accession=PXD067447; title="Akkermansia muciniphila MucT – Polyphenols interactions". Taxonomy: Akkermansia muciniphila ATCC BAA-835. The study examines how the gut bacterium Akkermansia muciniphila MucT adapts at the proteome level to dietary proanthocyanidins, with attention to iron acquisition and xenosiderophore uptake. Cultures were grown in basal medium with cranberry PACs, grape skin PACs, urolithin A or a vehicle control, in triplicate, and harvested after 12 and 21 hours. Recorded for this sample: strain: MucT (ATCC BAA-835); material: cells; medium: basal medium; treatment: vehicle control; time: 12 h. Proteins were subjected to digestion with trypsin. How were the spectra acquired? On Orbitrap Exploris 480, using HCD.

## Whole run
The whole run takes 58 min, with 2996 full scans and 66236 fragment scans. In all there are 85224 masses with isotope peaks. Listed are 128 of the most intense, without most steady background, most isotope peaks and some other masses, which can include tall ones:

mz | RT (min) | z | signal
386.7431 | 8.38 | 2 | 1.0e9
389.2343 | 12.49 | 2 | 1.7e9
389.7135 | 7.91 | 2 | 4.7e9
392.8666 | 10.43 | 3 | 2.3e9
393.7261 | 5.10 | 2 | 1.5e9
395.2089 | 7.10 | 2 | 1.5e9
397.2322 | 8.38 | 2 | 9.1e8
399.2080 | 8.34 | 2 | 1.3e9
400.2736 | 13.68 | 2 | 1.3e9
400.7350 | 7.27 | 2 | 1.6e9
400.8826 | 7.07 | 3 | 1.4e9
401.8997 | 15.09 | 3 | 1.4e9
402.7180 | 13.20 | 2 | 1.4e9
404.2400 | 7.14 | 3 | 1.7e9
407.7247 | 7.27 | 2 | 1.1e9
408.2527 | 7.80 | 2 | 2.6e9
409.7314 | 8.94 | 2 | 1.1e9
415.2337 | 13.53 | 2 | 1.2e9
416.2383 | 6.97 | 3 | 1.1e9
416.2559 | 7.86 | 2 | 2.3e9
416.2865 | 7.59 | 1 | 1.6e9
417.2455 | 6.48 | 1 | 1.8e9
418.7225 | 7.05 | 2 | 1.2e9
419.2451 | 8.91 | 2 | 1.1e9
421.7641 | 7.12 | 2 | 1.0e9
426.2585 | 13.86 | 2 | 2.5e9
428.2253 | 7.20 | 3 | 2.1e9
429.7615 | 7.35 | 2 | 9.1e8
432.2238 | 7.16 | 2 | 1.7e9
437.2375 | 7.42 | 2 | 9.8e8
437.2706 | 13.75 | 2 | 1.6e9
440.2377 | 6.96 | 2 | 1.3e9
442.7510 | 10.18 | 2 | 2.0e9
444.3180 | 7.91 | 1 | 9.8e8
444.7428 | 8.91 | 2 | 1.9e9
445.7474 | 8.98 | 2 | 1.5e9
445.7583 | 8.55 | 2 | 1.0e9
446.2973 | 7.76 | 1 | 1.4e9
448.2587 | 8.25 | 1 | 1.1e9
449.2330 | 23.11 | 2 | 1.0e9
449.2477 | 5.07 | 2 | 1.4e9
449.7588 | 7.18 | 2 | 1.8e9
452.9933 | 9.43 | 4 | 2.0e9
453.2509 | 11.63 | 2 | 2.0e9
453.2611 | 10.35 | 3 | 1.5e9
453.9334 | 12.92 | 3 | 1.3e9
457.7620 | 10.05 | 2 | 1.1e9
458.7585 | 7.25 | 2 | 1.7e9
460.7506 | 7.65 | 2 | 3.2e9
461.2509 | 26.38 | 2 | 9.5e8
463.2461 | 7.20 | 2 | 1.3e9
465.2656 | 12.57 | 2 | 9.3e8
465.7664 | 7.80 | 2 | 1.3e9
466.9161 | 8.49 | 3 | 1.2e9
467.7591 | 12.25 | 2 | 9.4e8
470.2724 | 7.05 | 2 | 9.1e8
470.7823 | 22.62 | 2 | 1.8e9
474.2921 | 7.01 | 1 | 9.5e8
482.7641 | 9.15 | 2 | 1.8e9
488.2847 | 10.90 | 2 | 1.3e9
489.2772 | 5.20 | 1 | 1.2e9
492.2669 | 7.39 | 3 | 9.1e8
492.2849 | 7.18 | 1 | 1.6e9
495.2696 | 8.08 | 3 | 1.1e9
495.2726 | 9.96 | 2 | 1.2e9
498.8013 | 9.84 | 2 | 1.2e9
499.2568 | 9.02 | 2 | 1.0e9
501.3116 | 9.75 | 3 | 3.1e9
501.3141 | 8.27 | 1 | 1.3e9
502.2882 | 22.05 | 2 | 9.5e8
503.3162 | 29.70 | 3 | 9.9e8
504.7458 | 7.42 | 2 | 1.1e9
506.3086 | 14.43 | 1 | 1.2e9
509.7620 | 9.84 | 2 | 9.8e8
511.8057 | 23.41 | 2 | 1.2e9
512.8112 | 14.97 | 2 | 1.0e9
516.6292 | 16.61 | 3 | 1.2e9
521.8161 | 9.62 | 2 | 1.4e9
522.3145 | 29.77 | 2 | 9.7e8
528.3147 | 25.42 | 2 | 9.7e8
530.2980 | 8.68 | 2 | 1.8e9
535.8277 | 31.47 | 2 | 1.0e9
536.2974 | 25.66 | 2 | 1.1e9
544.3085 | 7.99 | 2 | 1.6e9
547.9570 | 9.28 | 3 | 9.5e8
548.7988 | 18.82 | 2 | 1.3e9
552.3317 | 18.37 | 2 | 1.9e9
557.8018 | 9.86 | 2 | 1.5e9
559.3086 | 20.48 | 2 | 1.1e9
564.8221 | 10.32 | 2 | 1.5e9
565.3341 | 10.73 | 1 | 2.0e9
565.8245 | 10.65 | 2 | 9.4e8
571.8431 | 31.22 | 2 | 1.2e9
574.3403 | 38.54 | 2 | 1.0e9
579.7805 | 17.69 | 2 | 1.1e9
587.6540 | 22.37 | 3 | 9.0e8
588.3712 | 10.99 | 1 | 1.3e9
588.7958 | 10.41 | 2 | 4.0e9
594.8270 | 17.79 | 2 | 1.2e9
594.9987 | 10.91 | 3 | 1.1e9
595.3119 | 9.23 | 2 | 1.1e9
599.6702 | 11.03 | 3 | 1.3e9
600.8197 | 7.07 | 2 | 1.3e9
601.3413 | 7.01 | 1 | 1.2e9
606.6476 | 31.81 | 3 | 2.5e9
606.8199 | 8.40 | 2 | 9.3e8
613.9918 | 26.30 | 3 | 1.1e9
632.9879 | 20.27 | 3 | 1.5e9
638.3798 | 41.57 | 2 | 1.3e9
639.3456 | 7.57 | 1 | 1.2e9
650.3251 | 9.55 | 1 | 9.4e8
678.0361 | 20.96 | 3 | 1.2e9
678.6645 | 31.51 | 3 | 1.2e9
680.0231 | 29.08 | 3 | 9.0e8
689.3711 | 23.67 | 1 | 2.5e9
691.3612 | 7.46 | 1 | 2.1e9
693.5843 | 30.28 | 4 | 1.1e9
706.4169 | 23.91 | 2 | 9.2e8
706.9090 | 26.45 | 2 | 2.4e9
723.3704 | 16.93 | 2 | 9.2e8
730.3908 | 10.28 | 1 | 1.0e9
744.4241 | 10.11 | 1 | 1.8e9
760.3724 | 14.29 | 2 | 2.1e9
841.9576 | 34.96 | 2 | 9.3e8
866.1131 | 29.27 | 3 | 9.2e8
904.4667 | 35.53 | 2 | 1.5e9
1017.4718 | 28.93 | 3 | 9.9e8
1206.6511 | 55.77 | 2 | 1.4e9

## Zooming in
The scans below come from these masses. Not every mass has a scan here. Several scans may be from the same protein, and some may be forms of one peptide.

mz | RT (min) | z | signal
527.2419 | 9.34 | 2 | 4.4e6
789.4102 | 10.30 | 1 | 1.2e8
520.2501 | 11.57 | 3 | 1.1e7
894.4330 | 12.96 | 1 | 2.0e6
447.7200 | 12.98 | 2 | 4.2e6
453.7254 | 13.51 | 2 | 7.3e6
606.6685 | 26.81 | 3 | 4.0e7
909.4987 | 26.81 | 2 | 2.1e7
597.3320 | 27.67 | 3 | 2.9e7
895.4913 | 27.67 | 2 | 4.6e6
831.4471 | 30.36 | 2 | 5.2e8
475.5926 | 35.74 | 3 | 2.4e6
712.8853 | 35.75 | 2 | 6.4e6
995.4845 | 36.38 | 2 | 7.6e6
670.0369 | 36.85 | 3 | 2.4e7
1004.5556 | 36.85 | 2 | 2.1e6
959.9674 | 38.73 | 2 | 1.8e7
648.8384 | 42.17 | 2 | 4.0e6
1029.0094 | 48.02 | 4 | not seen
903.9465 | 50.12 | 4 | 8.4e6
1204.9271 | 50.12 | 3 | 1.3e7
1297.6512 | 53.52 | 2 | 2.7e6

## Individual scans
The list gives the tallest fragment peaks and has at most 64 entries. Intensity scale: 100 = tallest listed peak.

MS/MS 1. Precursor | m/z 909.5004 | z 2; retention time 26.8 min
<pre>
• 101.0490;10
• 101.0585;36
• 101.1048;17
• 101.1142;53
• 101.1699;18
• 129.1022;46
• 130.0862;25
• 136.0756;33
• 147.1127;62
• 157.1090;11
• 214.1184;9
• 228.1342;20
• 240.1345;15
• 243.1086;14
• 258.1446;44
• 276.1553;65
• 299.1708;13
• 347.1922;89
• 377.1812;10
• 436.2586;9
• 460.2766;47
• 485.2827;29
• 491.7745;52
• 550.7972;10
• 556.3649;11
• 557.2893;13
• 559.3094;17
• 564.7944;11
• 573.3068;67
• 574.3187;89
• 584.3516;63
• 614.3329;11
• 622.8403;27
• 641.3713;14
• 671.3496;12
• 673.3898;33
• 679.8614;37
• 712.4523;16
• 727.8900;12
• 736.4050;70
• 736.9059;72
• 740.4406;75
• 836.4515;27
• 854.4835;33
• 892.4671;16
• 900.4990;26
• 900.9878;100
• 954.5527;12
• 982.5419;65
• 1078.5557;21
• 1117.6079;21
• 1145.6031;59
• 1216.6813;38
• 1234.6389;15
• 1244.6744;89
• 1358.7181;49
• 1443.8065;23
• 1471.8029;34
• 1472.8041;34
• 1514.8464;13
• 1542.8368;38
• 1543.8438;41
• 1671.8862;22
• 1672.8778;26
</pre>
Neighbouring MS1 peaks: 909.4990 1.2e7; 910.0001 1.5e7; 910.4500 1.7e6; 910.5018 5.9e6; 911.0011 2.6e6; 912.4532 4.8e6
Call: RQSIVGVNQYVNLAEK
Estimated probability: 99%
What each peak is: 147.1127 is y1, 276.1553 is y2, 347.1922 is y3, 460.2766 is y4, 574.3187 is y5, 673.3898 is y6, 836.4515 is y7, 1078.5557 is y9, 1234.6389 is y11, 485.2827 is b4, 584.3516 is b5, 641.3713 is b6, 740.4406 is b7, 854.4835 is b8, 982.5419 is b9, 491.7745 is b9++, 1145.6031 is b10, 573.3068 is b10++, 1244.6744 is b11, 622.8403 is b11++, 1358.7181 is b12, 679.8614 is b12++, 1471.8029 is b13, 736.4050 is b13++, 1542.8368 is b14, 1671.8862 is b15, 129.1022 is y1-H2O, 130.0862 is y1-NH3, 258.1446 is y2-H2O, 557.2893 is y5-NH3, 564.7944 is b10-NH3++, 614.3329 is b11-NH3++, 671.3496 is b12-NH3++, 727.8900 is b13-NH3++, 954.5527 is a9, 1117.6079 is a10, 1216.6813 is a11, 1443.8065 is a13, 1514.8464 is a14, 900.4990 is prec-H2O++, 900.9878 is prec-NH3++, 214.1184 is int(VN), 228.1342 is int(NL), 243.1086 is int(NQ), 299.1708 is int(NLA), 377.1812 is int(YVN), 136.0756 is imm(Y), 736.9059 is b13++ isotope, 1472.8041 is b13 isotope, 1543.8438 is b14 isotope, 1672.8778 is b15 isotope

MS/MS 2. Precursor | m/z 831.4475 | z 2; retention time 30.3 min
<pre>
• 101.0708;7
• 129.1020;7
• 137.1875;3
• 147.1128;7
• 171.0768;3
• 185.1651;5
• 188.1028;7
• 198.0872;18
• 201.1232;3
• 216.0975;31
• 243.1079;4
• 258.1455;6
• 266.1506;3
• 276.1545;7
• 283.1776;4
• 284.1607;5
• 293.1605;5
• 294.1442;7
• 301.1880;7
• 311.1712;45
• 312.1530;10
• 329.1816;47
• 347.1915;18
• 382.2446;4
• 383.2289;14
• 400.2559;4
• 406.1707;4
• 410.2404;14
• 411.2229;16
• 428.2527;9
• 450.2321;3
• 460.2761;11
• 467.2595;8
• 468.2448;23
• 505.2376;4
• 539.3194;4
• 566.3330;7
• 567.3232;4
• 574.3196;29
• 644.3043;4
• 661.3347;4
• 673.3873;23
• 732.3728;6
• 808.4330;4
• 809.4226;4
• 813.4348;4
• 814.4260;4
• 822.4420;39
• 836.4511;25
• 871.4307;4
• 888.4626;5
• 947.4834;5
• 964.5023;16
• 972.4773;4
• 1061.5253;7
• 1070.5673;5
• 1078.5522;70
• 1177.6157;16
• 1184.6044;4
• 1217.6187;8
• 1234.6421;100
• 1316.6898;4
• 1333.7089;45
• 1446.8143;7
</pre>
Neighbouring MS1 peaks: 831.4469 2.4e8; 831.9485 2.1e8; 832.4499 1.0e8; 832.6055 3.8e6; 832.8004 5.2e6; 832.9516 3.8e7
Relative to scan 1, this peptide measures about 156.11 Da lighter. The peaks in common include that scan's y2, y3, y4, y5, y6, y7, y9 and y11. Moved by the same mass: scan 1's b4 to 329.1816 (b3 here), b5 to 428.2527 (b4 here).
Call: QSIVGVNQYVNLAEK
Estimated probability: 99%
What each peak is: 147.1128 is y1, 276.1545 is y2, 347.1915 is y3, 460.2761 is y4, 574.3196 is y5, 673.3873 is y6, 836.4511 is y7, 964.5023 is y8, 1078.5522 is y9, 1177.6157 is y10, 1234.6421 is y11, 1333.7089 is y12, 216.0975 is b2, 329.1816 is b3, 428.2527 is b4, 129.1020 is y1-H2O, 258.1455 is y2-H2O, 947.4834 is y8-NH3, 1061.5253 is y9-NH3, 1217.6187 is y11-NH3, 1316.6898 is y12-NH3, 198.0872 is b2-H2O, 311.1712 is b3-H2O, 312.1530 is b3-NH3, 410.2404 is b4-H2O, 411.2229 is b4-NH3, 467.2595 is b5-H2O, 468.2448 is b5-NH3, 566.3330 is b6-H2O, 808.4330 is b8-H2O, 972.4773 is b9-NH3, 1070.5673 is b10-H2O, 1184.6044 is b11-H2O, 101.0708 is a1, 188.1028 is a2, 301.1880 is a3, 400.2559 is a4, 822.4420 is prec-H2O++, 201.1232 is int(SI), 243.1079 is int(NQ), 406.1707 is int(NQY), 505.2376 is int(VNQY)

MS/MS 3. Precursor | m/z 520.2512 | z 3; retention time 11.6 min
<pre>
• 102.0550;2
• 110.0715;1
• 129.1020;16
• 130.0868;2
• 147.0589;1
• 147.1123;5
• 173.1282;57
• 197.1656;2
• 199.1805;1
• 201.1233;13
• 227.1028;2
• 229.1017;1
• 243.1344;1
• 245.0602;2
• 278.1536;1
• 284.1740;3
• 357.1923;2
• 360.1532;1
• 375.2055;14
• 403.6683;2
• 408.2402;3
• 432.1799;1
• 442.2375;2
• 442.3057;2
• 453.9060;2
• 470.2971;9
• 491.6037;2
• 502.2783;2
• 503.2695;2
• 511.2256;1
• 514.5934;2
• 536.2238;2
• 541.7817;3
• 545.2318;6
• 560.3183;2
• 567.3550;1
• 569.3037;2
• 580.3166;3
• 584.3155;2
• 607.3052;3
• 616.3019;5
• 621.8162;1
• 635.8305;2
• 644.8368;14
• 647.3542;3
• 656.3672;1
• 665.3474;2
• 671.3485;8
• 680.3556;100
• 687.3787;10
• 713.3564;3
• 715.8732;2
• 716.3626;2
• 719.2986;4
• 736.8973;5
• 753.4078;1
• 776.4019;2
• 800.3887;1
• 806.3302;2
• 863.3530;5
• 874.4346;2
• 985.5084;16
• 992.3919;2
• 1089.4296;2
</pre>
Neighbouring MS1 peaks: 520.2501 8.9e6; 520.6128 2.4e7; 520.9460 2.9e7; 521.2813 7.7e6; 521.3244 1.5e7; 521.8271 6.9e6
Call: KLEVPEGSC[+71.0371]CSAHK
Estimated probability: 40%
What each peak is: 147.1123 is y1, 284.1740 is y2, 442.2375 is y4, 719.2986 is y6, 360.1532 is y6++, 806.3302 is y7, 403.6683 is y7++, 863.3530 is y8, 432.1799 is y8++, 992.3919 is y9, 1089.4296 is y10, 545.2318 is y10++, 470.2971 is b4, 567.3550 is b5, 753.4078 is b7, 129.1020 is y1-H2O, 130.0868 is y1-NH3, 536.2238 is y10-H2O++, 442.3057 is a4, 102.0550 is imm(E), 110.0715 is imm(H)

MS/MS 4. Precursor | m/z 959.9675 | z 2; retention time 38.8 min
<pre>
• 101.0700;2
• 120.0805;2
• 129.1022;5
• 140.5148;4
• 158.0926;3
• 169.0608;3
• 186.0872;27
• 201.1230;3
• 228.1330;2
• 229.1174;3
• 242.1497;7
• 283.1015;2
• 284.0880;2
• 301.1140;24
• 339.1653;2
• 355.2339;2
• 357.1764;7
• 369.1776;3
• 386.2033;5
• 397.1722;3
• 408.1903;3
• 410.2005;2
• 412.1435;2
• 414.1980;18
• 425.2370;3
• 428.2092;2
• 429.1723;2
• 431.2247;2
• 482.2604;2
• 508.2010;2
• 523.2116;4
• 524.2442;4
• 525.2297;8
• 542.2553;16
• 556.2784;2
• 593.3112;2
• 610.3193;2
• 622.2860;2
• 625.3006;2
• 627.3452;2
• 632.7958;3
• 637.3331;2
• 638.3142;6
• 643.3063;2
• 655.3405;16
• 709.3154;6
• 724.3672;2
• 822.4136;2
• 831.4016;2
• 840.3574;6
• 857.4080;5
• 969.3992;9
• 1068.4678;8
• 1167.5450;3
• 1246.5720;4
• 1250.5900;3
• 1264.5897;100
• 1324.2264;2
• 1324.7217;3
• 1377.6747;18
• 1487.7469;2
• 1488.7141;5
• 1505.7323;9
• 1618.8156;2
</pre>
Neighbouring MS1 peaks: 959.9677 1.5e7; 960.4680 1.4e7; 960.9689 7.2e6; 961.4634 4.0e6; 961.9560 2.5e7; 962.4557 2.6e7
Call: NADIQLPVVEMSVDSACK
Estimated probability: 99%
What each peak is: 408.1903 is y4, 622.2860 is y6, 709.3154 is y7, 840.3574 is y8, 969.3992 is y9, 1068.4678 is y10, 1167.5450 is y11, 1264.5897 is y12, 632.7958 is y12++, 1377.6747 is y13, 1505.7323 is y14, 1618.8156 is y15, 186.0872 is b2, 301.1140 is b3, 414.1980 is b4, 542.2553 is b5, 655.3405 is b6, 129.1022 is y1-H2O, 1246.5720 is y12-H2O, 1488.7141 is y14-NH3, 169.0608 is b2-NH3, 283.1015 is b3-H2O, 284.0880 is b3-NH3, 397.1722 is b4-NH3, 524.2442 is b5-H2O, 525.2297 is b5-NH3, 637.3331 is b6-H2O, 638.3142 is b6-NH3, 158.0926 is a2, 386.2033 is a4, 627.3452 is a6, 201.1230 is int(DI-CO), 229.1174 is int(DI), 242.1497 is int(IQ), 355.2339 is int(IQL), 357.1764 is int(DIQ), 425.2370 is int(PVVE), 556.2784 is int(PVVEM), 643.3063 is int(PVVEMS), 101.0700 is imm(Q)

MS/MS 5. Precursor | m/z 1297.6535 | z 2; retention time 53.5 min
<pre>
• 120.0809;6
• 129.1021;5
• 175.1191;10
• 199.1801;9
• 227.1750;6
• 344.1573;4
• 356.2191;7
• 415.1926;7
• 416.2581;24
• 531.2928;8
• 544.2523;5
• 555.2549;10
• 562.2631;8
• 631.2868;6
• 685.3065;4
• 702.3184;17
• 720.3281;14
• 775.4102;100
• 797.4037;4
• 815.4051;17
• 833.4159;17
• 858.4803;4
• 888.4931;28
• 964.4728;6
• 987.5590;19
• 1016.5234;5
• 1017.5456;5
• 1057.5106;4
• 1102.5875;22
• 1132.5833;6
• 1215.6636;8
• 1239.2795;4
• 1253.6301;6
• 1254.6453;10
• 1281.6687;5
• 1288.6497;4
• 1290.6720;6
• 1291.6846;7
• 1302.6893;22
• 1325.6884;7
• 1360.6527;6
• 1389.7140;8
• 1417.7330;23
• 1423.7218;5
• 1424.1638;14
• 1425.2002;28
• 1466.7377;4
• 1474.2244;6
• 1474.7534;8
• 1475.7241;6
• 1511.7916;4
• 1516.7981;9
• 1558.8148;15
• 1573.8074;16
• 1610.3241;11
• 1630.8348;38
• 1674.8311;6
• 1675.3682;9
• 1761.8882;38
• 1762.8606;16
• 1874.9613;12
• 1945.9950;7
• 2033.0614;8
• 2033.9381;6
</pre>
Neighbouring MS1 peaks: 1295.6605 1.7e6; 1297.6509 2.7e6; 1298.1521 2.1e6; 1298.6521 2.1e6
Call: GSAQAFSAIMGGVDSIDVLPFDAAVR
Estimated probability: 99%
What each peak is: 175.1191 is y1, 416.2581 is y4, 531.2928 is y5, 775.4102 is y7, 888.4931 is y8, 987.5590 is y9, 1102.5875 is y10, 1215.6636 is y11, 1302.6893 is y12, 1417.7330 is y13, 1516.7981 is y14, 1573.8074 is y15, 1630.8348 is y16, 1761.8882 is y17, 1874.9613 is y18, 1945.9950 is y19, 2033.0614 is y20, 344.1573 is b4, 415.1926 is b5, 562.2631 is b6, 720.3281 is b8, 833.4159 is b9, 964.4728 is b10, 544.2523 is b6-H2O, 631.2868 is b7-H2O, 702.3184 is b8-H2O, 815.4051 is b9-H2O, 1288.6497 is prec-H2O++, 120.0809 is imm(F)

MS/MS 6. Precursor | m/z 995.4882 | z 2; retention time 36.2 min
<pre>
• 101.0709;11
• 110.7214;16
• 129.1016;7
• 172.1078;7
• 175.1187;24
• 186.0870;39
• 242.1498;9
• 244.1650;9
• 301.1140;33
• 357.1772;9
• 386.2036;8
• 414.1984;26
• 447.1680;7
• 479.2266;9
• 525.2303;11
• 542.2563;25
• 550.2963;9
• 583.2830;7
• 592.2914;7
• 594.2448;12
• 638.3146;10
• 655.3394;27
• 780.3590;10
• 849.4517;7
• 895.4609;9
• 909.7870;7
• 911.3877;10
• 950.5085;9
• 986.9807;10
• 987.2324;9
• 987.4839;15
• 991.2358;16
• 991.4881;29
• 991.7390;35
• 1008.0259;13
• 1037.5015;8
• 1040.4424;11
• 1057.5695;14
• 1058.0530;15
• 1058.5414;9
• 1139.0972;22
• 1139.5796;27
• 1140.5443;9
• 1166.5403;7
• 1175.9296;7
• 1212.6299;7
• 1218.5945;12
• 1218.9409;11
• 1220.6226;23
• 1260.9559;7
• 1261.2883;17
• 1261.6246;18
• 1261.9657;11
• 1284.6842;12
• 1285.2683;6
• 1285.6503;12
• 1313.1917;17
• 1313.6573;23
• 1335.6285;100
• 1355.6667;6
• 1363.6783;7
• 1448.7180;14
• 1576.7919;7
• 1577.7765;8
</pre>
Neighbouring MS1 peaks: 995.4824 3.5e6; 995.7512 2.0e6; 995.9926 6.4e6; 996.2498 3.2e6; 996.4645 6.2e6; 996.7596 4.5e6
Against scan 4, this peptide measures about 71.04 Da heavier. Shared peaks include that scan's b2, b3, b4, b5 and b6. Shifted by that mass: scan 4's y4 to 479.2266, y7 to 780.3590, y8 to 911.3877, y9 to 1040.4424, y12 to 1335.6285.
Call: NADIQLPVVEMSVDSAC[+71.0371]K
Estimated probability: 70%
What each peak is: 479.2266 is y4, 594.2448 is y5, 780.3590 is y7, 911.3877 is y8, 1040.4424 is y9, 1335.6285 is y12, 1448.7180 is y13, 1576.7919 is y14, 186.0870 is b2, 301.1140 is b3, 414.1984 is b4, 542.2563 is b5, 655.3394 is b6, 129.1016 is y1-H2O, 525.2303 is b5-NH3, 638.3146 is b6-NH3, 386.2036 is a4, 986.9807 is prec-NH3++, 357.1772 is int(DIQ), 101.0709 is imm(Q), 987.4839 is prec-NH3++ isotope

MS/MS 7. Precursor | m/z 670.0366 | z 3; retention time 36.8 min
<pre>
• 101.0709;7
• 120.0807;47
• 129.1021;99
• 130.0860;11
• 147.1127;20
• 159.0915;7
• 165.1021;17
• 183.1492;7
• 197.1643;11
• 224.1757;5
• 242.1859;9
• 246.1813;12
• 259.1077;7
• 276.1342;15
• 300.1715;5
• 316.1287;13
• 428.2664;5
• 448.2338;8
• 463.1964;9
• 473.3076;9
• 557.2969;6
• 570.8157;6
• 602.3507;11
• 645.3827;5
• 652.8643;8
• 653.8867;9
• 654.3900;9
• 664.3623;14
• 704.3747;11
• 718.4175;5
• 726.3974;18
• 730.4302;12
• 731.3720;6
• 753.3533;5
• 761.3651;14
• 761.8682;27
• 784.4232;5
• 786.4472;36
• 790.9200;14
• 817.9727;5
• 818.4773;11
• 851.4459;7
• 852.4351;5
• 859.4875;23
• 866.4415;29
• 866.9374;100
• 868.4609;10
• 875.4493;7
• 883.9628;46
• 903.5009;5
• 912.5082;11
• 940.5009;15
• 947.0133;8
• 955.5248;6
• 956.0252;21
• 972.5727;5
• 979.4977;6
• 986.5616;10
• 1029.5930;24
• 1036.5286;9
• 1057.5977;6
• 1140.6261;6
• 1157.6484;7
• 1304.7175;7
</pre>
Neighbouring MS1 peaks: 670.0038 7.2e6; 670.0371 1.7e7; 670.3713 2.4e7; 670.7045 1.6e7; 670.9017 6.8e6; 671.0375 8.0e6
Call: KIWEFFQGIEKEGGIVK
Estimated probability: 99%
What each peak is: 147.1127 is y1, 246.1813 is y2, 473.3076 is y5, 602.3507 is y6, 859.4875 is y8, 972.5727 is y9, 1029.5930 is y10, 1157.6484 is y11, 1304.7175 is y12, 652.8643 is y12++, 726.3974 is y13++, 790.9200 is y14++, 883.9628 is y15++, 940.5009 is y16++, 242.1859 is b2, 428.2664 is b3, 704.3747 is b5, 851.4459 is b6, 979.4977 is b7, 1036.5286 is b8, 129.1021 is y1-H2O, 130.0860 is y1-NH3, 1140.6261 is y11-NH3, 570.8157 is y11-NH3++, 875.4493 is y15-NH3++, 224.1757 is b2-H2O, 664.3623 is prec-NH3+++, 463.1964 is int(WEF), 101.0709 is imm(Q), 120.0807 is imm(F), 159.0915 is imm(W)

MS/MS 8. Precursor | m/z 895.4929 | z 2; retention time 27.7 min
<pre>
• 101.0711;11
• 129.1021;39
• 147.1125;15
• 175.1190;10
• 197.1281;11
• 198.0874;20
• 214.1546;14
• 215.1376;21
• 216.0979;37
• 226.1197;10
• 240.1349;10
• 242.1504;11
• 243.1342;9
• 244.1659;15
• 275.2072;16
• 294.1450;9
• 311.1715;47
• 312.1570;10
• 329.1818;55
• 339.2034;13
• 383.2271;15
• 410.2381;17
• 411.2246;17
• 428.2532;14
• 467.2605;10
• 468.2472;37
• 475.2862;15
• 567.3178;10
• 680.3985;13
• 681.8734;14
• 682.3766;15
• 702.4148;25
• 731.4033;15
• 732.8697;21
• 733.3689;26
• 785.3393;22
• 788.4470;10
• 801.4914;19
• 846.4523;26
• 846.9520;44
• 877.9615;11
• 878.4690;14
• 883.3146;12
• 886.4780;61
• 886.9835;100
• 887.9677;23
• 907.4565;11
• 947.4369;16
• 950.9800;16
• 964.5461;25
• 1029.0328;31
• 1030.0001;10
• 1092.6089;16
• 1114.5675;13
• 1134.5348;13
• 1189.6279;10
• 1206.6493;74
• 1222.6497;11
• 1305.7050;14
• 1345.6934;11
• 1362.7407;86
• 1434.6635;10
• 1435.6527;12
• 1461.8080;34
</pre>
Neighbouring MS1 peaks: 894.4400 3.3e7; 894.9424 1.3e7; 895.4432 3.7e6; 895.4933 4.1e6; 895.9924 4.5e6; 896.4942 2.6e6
Compared with scan 2, the neutral mass is about 128.09 Da heavier. Shared peaks include that scan's b2, b3, b4 and y1. Moved by the same mass: scan 2's y3 to 475.2862 (y4 here), y5 to 702.4148 (y6 here), y6 to 801.4914 (y7 here), y7 to 964.5461 (y8 here), y8 to 1092.6089 (y9 here).
Call: QSIVGVNQYVNLAEKK
Estimated probability: 99%
What each peak is: 147.1125 is y1, 275.2072 is y2, 475.2862 is y4, 702.4148 is y6, 801.4914 is y7, 964.5461 is y8, 1092.6089 is y9, 1206.6493 is y10, 1305.7050 is y11, 1362.7407 is y12, 681.8734 is y12++, 1461.8080 is y13, 731.4033 is y13++, 216.0979 is b2, 329.1818 is b3, 428.2532 is b4, 129.1021 is y1-H2O, 1189.6279 is y10-NH3, 1345.6934 is y12-NH3, 198.0874 is b2-H2O, 311.1715 is b3-H2O, 312.1570 is b3-NH3, 410.2381 is b4-H2O, 411.2246 is b4-NH3, 467.2605 is b5-H2O, 468.2472 is b5-NH3, 567.3178 is b6-NH3, 101.0711 is a1, 886.4780 is prec-H2O++, 886.9835 is prec-NH3++, 682.3766 is y12++ isotope

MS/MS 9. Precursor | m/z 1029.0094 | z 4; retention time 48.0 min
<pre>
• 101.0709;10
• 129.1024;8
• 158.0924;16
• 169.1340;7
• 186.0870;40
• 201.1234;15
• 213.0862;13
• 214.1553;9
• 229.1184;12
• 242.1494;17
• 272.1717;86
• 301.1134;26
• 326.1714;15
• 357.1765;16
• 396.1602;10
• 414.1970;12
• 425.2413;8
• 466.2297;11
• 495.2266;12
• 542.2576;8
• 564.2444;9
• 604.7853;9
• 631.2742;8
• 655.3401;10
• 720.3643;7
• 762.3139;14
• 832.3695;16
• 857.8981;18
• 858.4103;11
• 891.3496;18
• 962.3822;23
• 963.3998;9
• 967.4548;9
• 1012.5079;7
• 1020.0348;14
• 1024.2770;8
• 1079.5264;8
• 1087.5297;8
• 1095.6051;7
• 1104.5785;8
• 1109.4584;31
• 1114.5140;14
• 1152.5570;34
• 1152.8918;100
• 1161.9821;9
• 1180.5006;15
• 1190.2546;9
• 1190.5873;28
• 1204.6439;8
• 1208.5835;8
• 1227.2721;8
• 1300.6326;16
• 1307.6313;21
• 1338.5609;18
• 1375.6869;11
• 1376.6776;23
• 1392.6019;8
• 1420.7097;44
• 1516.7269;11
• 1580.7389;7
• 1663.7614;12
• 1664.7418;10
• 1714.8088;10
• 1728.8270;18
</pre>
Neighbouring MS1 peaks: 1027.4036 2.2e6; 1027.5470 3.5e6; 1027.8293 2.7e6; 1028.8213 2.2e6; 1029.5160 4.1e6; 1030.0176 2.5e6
Call: NADIQLPVVEMSVDSACKAAEEGFSTCLINKALVAGADCK at M+2
Estimated probability: 60%
What each peak is: 564.2444 is y6, 1300.6326 is y26++, 1516.7269 is y30++, 1087.5297 is y32+++, 1728.8270 is y34++, 1152.8918 is y34+++, 1190.5873 is y35+++, 186.0870 is b2, 301.1134 is b3, 414.1970 is b4, 542.2576 is b5, 655.3401 is b6, 129.1024 is y1-H2O, 158.0924 is a2, 357.1765 is int(DIQ), 425.2413 is int(PVVE), 101.0709 is imm(Q)

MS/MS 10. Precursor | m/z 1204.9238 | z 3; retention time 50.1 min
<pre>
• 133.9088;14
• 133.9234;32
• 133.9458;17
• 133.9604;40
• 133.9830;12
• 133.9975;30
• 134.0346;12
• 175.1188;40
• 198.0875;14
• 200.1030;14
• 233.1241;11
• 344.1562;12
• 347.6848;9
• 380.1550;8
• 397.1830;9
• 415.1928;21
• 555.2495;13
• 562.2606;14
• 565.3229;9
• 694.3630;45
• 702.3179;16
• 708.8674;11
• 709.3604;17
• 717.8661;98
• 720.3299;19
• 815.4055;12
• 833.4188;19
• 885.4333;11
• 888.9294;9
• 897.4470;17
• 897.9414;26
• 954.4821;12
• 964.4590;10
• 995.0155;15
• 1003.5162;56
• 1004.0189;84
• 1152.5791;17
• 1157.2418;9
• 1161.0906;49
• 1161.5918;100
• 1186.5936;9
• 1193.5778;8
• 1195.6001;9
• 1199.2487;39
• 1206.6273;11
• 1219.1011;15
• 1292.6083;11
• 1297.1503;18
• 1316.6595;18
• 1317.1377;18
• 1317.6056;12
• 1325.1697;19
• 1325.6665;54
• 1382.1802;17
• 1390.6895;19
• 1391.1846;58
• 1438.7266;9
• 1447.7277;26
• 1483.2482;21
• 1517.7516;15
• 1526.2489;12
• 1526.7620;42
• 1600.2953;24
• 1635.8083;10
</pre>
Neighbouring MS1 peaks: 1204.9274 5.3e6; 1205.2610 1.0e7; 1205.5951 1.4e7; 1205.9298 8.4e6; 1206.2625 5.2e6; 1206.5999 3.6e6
Compared with scan 5, the neutral mass is about 1018.46 Da heavier. Recurring here: that scan's b4, b5, b6, b8, b9, b10 and y1.
Call: GSAQAFSAIMGGVDSIDVLPFDAAVRMPDEFSRR
Estimated probability: 90%
What each peak is: 175.1188 is y1, 565.3229 is y4, 694.3630 is y5, 347.6848 is y5++, 1193.5778 is y9, 717.8661 is y12++, 897.4470 is y15++, 1003.5162 is y17++, 1161.0906 is y20++, 1325.1697 is y24++, 1390.6895 is y25++, 1526.2489 is y28++, 344.1562 is b4, 415.1928 is b5, 562.2606 is b6, 720.3299 is b8, 833.4188 is b9, 964.4590 is b10, 1292.6083 is b14, 708.8674 is y12-H2O++, 709.3604 is y12-NH3++, 888.9294 is y15-NH3++, 995.0155 is y17-NH3++, 1152.5791 is y20-NH3++, 1316.6595 is y24-NH3++, 1382.1802 is y25-NH3++, 1517.7516 is y28-NH3++, 198.0875 is b3-H2O, 397.1830 is b5-H2O, 702.3179 is b8-H2O, 815.4055 is b9-H2O, 1199.2487 is prec-NH3+++, 200.1030 is int(AQ), 897.9414 is y15++ isotope, 1004.0189 is y17++ isotope, 1161.5918 is y20++ isotope, 1325.6665 is y24++ isotope, 1391.1846 is y25++ isotope, 1526.7620 is y28++ isotope

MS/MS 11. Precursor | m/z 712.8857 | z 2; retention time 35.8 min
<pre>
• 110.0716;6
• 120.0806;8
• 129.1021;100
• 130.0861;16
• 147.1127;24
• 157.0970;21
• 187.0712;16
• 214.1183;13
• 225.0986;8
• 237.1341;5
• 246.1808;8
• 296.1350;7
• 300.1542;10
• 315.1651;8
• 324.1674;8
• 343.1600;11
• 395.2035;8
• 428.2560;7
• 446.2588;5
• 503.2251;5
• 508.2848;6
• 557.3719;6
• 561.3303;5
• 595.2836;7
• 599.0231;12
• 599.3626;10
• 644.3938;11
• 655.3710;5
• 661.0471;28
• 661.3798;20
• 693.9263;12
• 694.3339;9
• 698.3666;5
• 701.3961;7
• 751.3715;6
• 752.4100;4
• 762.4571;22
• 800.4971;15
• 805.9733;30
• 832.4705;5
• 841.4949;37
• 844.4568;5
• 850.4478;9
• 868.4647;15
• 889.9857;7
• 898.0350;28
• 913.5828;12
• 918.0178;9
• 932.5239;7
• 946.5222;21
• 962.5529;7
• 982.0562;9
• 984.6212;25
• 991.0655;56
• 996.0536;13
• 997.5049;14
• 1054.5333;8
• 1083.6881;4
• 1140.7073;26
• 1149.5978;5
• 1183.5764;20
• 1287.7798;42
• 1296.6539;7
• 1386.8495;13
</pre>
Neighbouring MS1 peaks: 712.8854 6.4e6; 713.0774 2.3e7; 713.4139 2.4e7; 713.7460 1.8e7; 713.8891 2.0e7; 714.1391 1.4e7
Call: KIWEFFQGIEK
Estimated probability: 90%
What each peak is: 147.1127 is y1, 446.2588 is y4, 868.4647 is y7, 997.5049 is y8, 1183.5764 is y9, 1296.6539 is y10, 1149.5978 is b9, 129.1021 is y1-H2O, 130.0861 is y1-NH3, 428.2560 is y4-H2O, 850.4478 is y7-H2O, 120.0806 is imm(F)
Probable second peptide in the scan: GVGELASHVFGVAISRPTLVK/3 at m/z 713.08, with 157.0970 is b2, 214.1183 is b3, 246.1808 is y2, 343.1600 is b4, 751.3715 is b8, 800.4971 is y7, 913.5828 is y8, 984.6212 is y9, 1054.5333 is b11, 1083.6881 is y10, 1140.7073 is y11, 1287.7798 is y12, 1386.8495 is y13

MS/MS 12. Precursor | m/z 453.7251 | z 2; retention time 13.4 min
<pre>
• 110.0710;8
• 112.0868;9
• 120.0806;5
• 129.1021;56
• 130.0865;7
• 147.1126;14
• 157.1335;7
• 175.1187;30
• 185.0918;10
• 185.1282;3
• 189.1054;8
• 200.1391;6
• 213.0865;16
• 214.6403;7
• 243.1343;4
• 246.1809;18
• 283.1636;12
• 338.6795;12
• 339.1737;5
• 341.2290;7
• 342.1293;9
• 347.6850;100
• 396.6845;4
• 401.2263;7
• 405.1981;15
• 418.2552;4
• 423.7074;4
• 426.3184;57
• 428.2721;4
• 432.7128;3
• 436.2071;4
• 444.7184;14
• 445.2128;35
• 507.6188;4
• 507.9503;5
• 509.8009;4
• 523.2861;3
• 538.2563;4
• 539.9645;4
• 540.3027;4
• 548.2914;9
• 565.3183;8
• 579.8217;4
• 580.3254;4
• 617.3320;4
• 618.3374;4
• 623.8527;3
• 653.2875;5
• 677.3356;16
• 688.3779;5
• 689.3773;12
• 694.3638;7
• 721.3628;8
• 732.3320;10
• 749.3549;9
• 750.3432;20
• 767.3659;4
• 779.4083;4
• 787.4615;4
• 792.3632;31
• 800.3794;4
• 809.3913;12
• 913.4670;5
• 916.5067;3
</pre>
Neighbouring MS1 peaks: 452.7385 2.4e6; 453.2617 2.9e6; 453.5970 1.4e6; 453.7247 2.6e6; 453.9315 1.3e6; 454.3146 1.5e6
Against scan 10, this peptide measures about 2706.31 Da lighter. The peaks in common include that scan's y1, y4, y5 and y5++.
Call: PDEFSRR
Estimated probability: 95%
What each peak is: 175.1187 is y1, 418.2552 is y3, 565.3183 is y4, 283.1636 is y4++, 694.3638 is y5, 347.6850 is y5++, 809.3913 is y6, 405.1981 is y6++, 213.0865 is b2, 342.1293 is b3, 732.3320 is b6, 401.2263 is y3-NH3, 548.2914 is y4-NH3, 677.3356 is y5-NH3, 338.6795 is y5-H2O++, 339.1737 is y5-NH3++, 792.3632 is y6-NH3, 396.6845 is y6-NH3++, 185.0918 is a2, 444.7184 is prec-H2O++, 445.2128 is prec-NH3++, 112.0868 is imm(R-NH3), 120.0806 is imm(F)

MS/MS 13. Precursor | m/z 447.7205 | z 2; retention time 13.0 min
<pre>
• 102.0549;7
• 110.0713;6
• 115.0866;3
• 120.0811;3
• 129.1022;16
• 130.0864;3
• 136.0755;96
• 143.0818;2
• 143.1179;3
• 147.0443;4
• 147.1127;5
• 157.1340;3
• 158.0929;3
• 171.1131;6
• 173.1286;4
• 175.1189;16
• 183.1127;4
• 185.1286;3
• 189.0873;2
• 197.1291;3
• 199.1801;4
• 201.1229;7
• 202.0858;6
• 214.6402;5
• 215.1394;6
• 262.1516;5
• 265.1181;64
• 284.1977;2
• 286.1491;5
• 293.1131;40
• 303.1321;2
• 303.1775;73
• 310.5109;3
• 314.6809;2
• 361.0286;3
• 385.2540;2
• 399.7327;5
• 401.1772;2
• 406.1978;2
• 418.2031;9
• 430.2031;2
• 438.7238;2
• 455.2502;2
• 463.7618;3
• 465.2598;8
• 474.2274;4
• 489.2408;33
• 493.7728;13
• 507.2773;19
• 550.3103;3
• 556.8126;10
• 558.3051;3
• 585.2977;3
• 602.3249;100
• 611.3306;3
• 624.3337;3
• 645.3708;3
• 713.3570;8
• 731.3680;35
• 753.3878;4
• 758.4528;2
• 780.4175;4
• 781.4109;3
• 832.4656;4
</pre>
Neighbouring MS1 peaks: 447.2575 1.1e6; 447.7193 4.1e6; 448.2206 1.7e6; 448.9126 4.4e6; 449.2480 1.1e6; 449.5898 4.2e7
Call: YELADQR
Estimated probability: 99%
What each peak is: 175.1189 is y1, 303.1775 is y2, 418.2031 is y3, 489.2408 is y4, 602.3249 is y5, 731.3680 is y6, 293.1131 is b2, 406.1978 is b3, 158.0929 is y1-NH3, 286.1491 is y2-NH3, 401.1772 is y3-NH3, 585.2977 is y5-NH3, 713.3570 is y6-H2O, 265.1181 is a2, 157.1340 is int(LA-CO), 185.1286 is int(LA), 102.0549 is imm(E), 136.0755 is imm(Y)

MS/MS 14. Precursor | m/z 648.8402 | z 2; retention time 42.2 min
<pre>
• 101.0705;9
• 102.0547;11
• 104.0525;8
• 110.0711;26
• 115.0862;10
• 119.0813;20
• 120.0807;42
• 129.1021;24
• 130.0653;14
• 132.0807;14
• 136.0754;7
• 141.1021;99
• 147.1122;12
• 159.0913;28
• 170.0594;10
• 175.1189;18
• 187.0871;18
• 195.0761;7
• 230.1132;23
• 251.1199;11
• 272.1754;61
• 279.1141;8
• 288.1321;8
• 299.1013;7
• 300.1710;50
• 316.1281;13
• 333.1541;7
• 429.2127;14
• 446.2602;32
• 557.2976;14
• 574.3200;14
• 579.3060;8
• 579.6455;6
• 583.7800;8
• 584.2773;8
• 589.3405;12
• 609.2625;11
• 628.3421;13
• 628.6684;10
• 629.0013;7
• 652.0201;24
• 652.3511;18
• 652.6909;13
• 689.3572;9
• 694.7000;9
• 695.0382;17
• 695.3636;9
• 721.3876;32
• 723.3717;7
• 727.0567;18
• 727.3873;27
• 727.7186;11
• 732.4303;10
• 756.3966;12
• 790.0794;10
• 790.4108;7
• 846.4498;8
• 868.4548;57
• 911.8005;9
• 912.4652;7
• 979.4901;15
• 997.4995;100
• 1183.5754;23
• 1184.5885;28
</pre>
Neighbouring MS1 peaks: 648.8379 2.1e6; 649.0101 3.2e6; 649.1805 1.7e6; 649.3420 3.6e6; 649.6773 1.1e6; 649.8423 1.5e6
Relative to scan 11, the neutral mass is about 128.09 Da lighter. Recurring here: that scan's y1, y4, y7, y8 and y9.
Call: IWEFFQGIEK
Estimated probability: 90%
What each peak is: 147.1122 is y1, 446.2602 is y4, 574.3200 is y5, 721.3876 is y6, 868.4548 is y7, 997.4995 is y8, 1183.5754 is y9, 300.1710 is b2, 429.2127 is b3, 129.1021 is y1-H2O, 557.2976 is y5-NH3, 979.4901 is y8-H2O, 583.7800 is y9-NH3++, 272.1754 is a2, 288.1321 is int(WE-CO), 316.1281 is int(WE), 333.1541 is int(FQG), 101.0705 is imm(Q), 102.0547 is imm(E), 120.0807 is imm(F), 159.0913 is imm(W), 584.2773 is y9-NH3++ isotope, 1184.5885 is y9 isotope

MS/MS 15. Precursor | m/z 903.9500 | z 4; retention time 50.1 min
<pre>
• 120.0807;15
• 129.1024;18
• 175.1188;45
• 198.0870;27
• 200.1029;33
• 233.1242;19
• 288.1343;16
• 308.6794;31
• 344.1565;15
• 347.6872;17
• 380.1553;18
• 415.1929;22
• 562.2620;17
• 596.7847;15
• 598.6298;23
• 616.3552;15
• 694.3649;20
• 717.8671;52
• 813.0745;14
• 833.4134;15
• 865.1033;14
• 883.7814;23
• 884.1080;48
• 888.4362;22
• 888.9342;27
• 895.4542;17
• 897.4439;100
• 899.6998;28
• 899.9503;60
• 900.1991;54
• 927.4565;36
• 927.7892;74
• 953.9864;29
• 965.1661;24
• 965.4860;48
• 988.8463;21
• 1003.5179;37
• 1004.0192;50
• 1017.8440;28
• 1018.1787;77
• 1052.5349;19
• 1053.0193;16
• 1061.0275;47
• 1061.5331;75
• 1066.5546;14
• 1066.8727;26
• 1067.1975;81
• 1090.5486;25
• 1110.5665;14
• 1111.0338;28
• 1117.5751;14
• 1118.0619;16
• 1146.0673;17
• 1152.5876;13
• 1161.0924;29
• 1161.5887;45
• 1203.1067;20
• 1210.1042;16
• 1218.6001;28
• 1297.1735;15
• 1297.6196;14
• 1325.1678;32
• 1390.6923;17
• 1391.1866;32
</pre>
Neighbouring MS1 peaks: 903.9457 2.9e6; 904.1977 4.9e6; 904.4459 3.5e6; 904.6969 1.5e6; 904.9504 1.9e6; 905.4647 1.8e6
Same neutral mass as scan 10, at another charge and at about the same time. Recurring here: that scan's y5, y5++, y12++, y15++, y17++, y20++, y24++ and y25++.
Call: GSAQAFSAIMGGVDSIDVLPFDAAVRMPDEFSRR
Estimated probability: 99%
What each peak is: 175.1188 is y1, 694.3649 is y5, 347.6872 is y5++, 717.8671 is y12++, 897.4439 is y15++, 598.6298 is y15+++, 953.9864 is y16++, 1003.5179 is y17++, 1061.0275 is y18++, 1117.5751 is y19++, 1161.0924 is y20++, 1218.6001 is y21++, 1325.1678 is y24++, 883.7814 is y24+++, 1390.6923 is y25++, 927.4565 is y25+++, 965.1661 is y26+++, 988.8463 is y27+++, 1017.8440 is y28+++, 1066.8727 is y29+++, 1090.5486 is y30+++, 344.1565 is b4, 415.1929 is b5, 562.2620 is b6, 833.4134 is b9, 888.4362 is y7-H2O, 888.9342 is y15-NH3++, 1052.5349 is y18-NH3++, 1152.5876 is y20-NH3++, 1210.1042 is y21-NH3++, 198.0870 is b3-H2O, 899.6998 is prec-NH3++++, 200.1029 is int(AQ), 120.0807 is imm(F), 884.1080 is y24+++ isotope, 899.9503 is prec-NH3++++ isotope, 900.1991 is prec-NH3++++ 2nd isotope, 927.7892 is y25+++ isotope, 1004.0192 is y17++ isotope, 1018.1787 is y28+++ isotope, 1061.5331 is y18++ isotope, 1161.5887 is y20++ isotope, 1391.1866 is y25++ isotope

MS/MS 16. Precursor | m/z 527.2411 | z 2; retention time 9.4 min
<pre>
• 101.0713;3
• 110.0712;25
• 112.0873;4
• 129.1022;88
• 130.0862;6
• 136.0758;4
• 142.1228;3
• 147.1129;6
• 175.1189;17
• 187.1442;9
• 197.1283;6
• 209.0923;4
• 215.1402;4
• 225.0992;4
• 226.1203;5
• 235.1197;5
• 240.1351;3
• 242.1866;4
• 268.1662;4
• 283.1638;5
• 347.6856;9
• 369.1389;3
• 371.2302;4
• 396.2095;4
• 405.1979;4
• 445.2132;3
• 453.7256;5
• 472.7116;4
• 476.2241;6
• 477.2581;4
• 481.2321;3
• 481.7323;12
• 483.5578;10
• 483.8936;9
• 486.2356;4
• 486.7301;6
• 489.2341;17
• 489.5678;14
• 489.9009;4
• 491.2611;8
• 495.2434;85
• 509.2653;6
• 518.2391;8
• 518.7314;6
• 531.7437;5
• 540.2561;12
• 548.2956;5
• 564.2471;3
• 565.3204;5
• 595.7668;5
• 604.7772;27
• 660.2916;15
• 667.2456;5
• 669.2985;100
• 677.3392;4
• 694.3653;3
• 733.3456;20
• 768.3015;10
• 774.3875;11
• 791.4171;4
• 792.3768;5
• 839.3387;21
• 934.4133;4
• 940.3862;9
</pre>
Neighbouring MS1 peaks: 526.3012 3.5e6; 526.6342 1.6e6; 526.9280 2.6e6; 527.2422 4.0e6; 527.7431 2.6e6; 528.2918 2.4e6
Against scan 12, this peptide measures about 147.03 Da heavier. Shared peaks include that scan's y1, y4, y4++, y5, y5++ and y6++.
Call: M[+15.9949]PDEFSRR
Estimated probability: 90%
What each peak is: 175.1189 is y1, 565.3204 is y4, 283.1638 is y4++, 694.3653 is y5, 347.6856 is y5++, 405.1979 is y6++, 453.7256 is y7++, 548.2956 is y4-NH3, 677.3392 is y5-NH3, 445.2132 is y7-NH3++, 495.2434 is prec-CH4SO++, 518.2391 is prec-H2O++, 518.7314 is prec-NH3++, 112.0873 is imm(R-NH3)

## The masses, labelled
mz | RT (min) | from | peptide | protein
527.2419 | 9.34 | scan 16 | M[+15.9949]PDEFSRR | Methylmalonyl-CoA mutase (B2UNS9)
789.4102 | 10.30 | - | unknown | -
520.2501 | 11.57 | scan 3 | KLEVPEGSC[+71.0371]CSAHK (only a guess) | Methylmalonyl-CoA mutase (B2UNS9), if the peptide is right
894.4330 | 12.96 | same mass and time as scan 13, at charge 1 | YELADQR | Methylmalonyl-CoA mutase (B2UNS9)
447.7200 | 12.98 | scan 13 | YELADQR | Methylmalonyl-CoA mutase (B2UNS9)
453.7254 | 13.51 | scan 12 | PDEFSRR | Methylmalonyl-CoA mutase (B2UNS9)
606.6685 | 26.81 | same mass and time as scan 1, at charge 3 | RQSIVGVNQYVNLAEK | Methylmalonyl-CoA mutase (B2UNS9)
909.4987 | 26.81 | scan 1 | RQSIVGVNQYVNLAEK | Methylmalonyl-CoA mutase (B2UNS9)
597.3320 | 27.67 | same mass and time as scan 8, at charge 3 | QSIVGVNQYVNLAEKK | Methylmalonyl-CoA mutase (B2UNS9)
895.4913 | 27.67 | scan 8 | QSIVGVNQYVNLAEKK | Methylmalonyl-CoA mutase (B2UNS9)
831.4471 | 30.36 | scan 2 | QSIVGVNQYVNLAEK | Methylmalonyl-CoA mutase (B2UNS9)
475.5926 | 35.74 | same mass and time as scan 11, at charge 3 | KIWEFFQGIEK | Methylmalonyl-CoA mutase (B2UNS9)
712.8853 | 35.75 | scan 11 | KIWEFFQGIEK | Methylmalonyl-CoA mutase (B2UNS9)
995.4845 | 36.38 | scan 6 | NADIQLPVVEMSVDSAC[+71.0371]K (uncertain) | Methylmalonyl-CoA mutase (B2UNS9), if the peptide is right
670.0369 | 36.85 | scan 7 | KIWEFFQGIEKEGGIVK | Methylmalonyl-CoA mutase (B2UNS9)
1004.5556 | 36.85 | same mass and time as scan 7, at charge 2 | KIWEFFQGIEKEGGIVK | Methylmalonyl-CoA mutase (B2UNS9)
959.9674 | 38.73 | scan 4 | NADIQLPVVEMSVDSACK | Methylmalonyl-CoA mutase (B2UNS9)
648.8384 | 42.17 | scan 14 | IWEFFQGIEK | Methylmalonyl-CoA mutase (B2UNS9)
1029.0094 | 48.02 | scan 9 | NADIQLPVVEMSVDSACKAAEEGFSTCLINKALVAGADCK at M+2 (uncertain) | Methylmalonyl-CoA mutase (B2UNS9), if the peptide is right
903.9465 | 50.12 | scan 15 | GSAQAFSAIMGGVDSIDVLPFDAAVRMPDEFSRR | Methylmalonyl-CoA mutase (B2UNS9)
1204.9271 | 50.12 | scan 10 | GSAQAFSAIMGGVDSIDVLPFDAAVRMPDEFSRR | Methylmalonyl-CoA mutase (B2UNS9)
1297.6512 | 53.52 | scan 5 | GSAQAFSAIMGGVDSIDVLPFDAAVR | Methylmalonyl-CoA mutase (B2UNS9)

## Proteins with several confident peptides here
- Scans 1, 2, 4, 5, 7, 8, 10, 11, 12, 13, 14, 15 and 16: 12 peptides of Methylmalonyl-CoA mutase (Amuc_1984, B2UNS9). These scans cover residues 334-367, 405-421, 440-463 and 483-500 of its 684 residues. Scans 3, 6 and 9 may belong here too.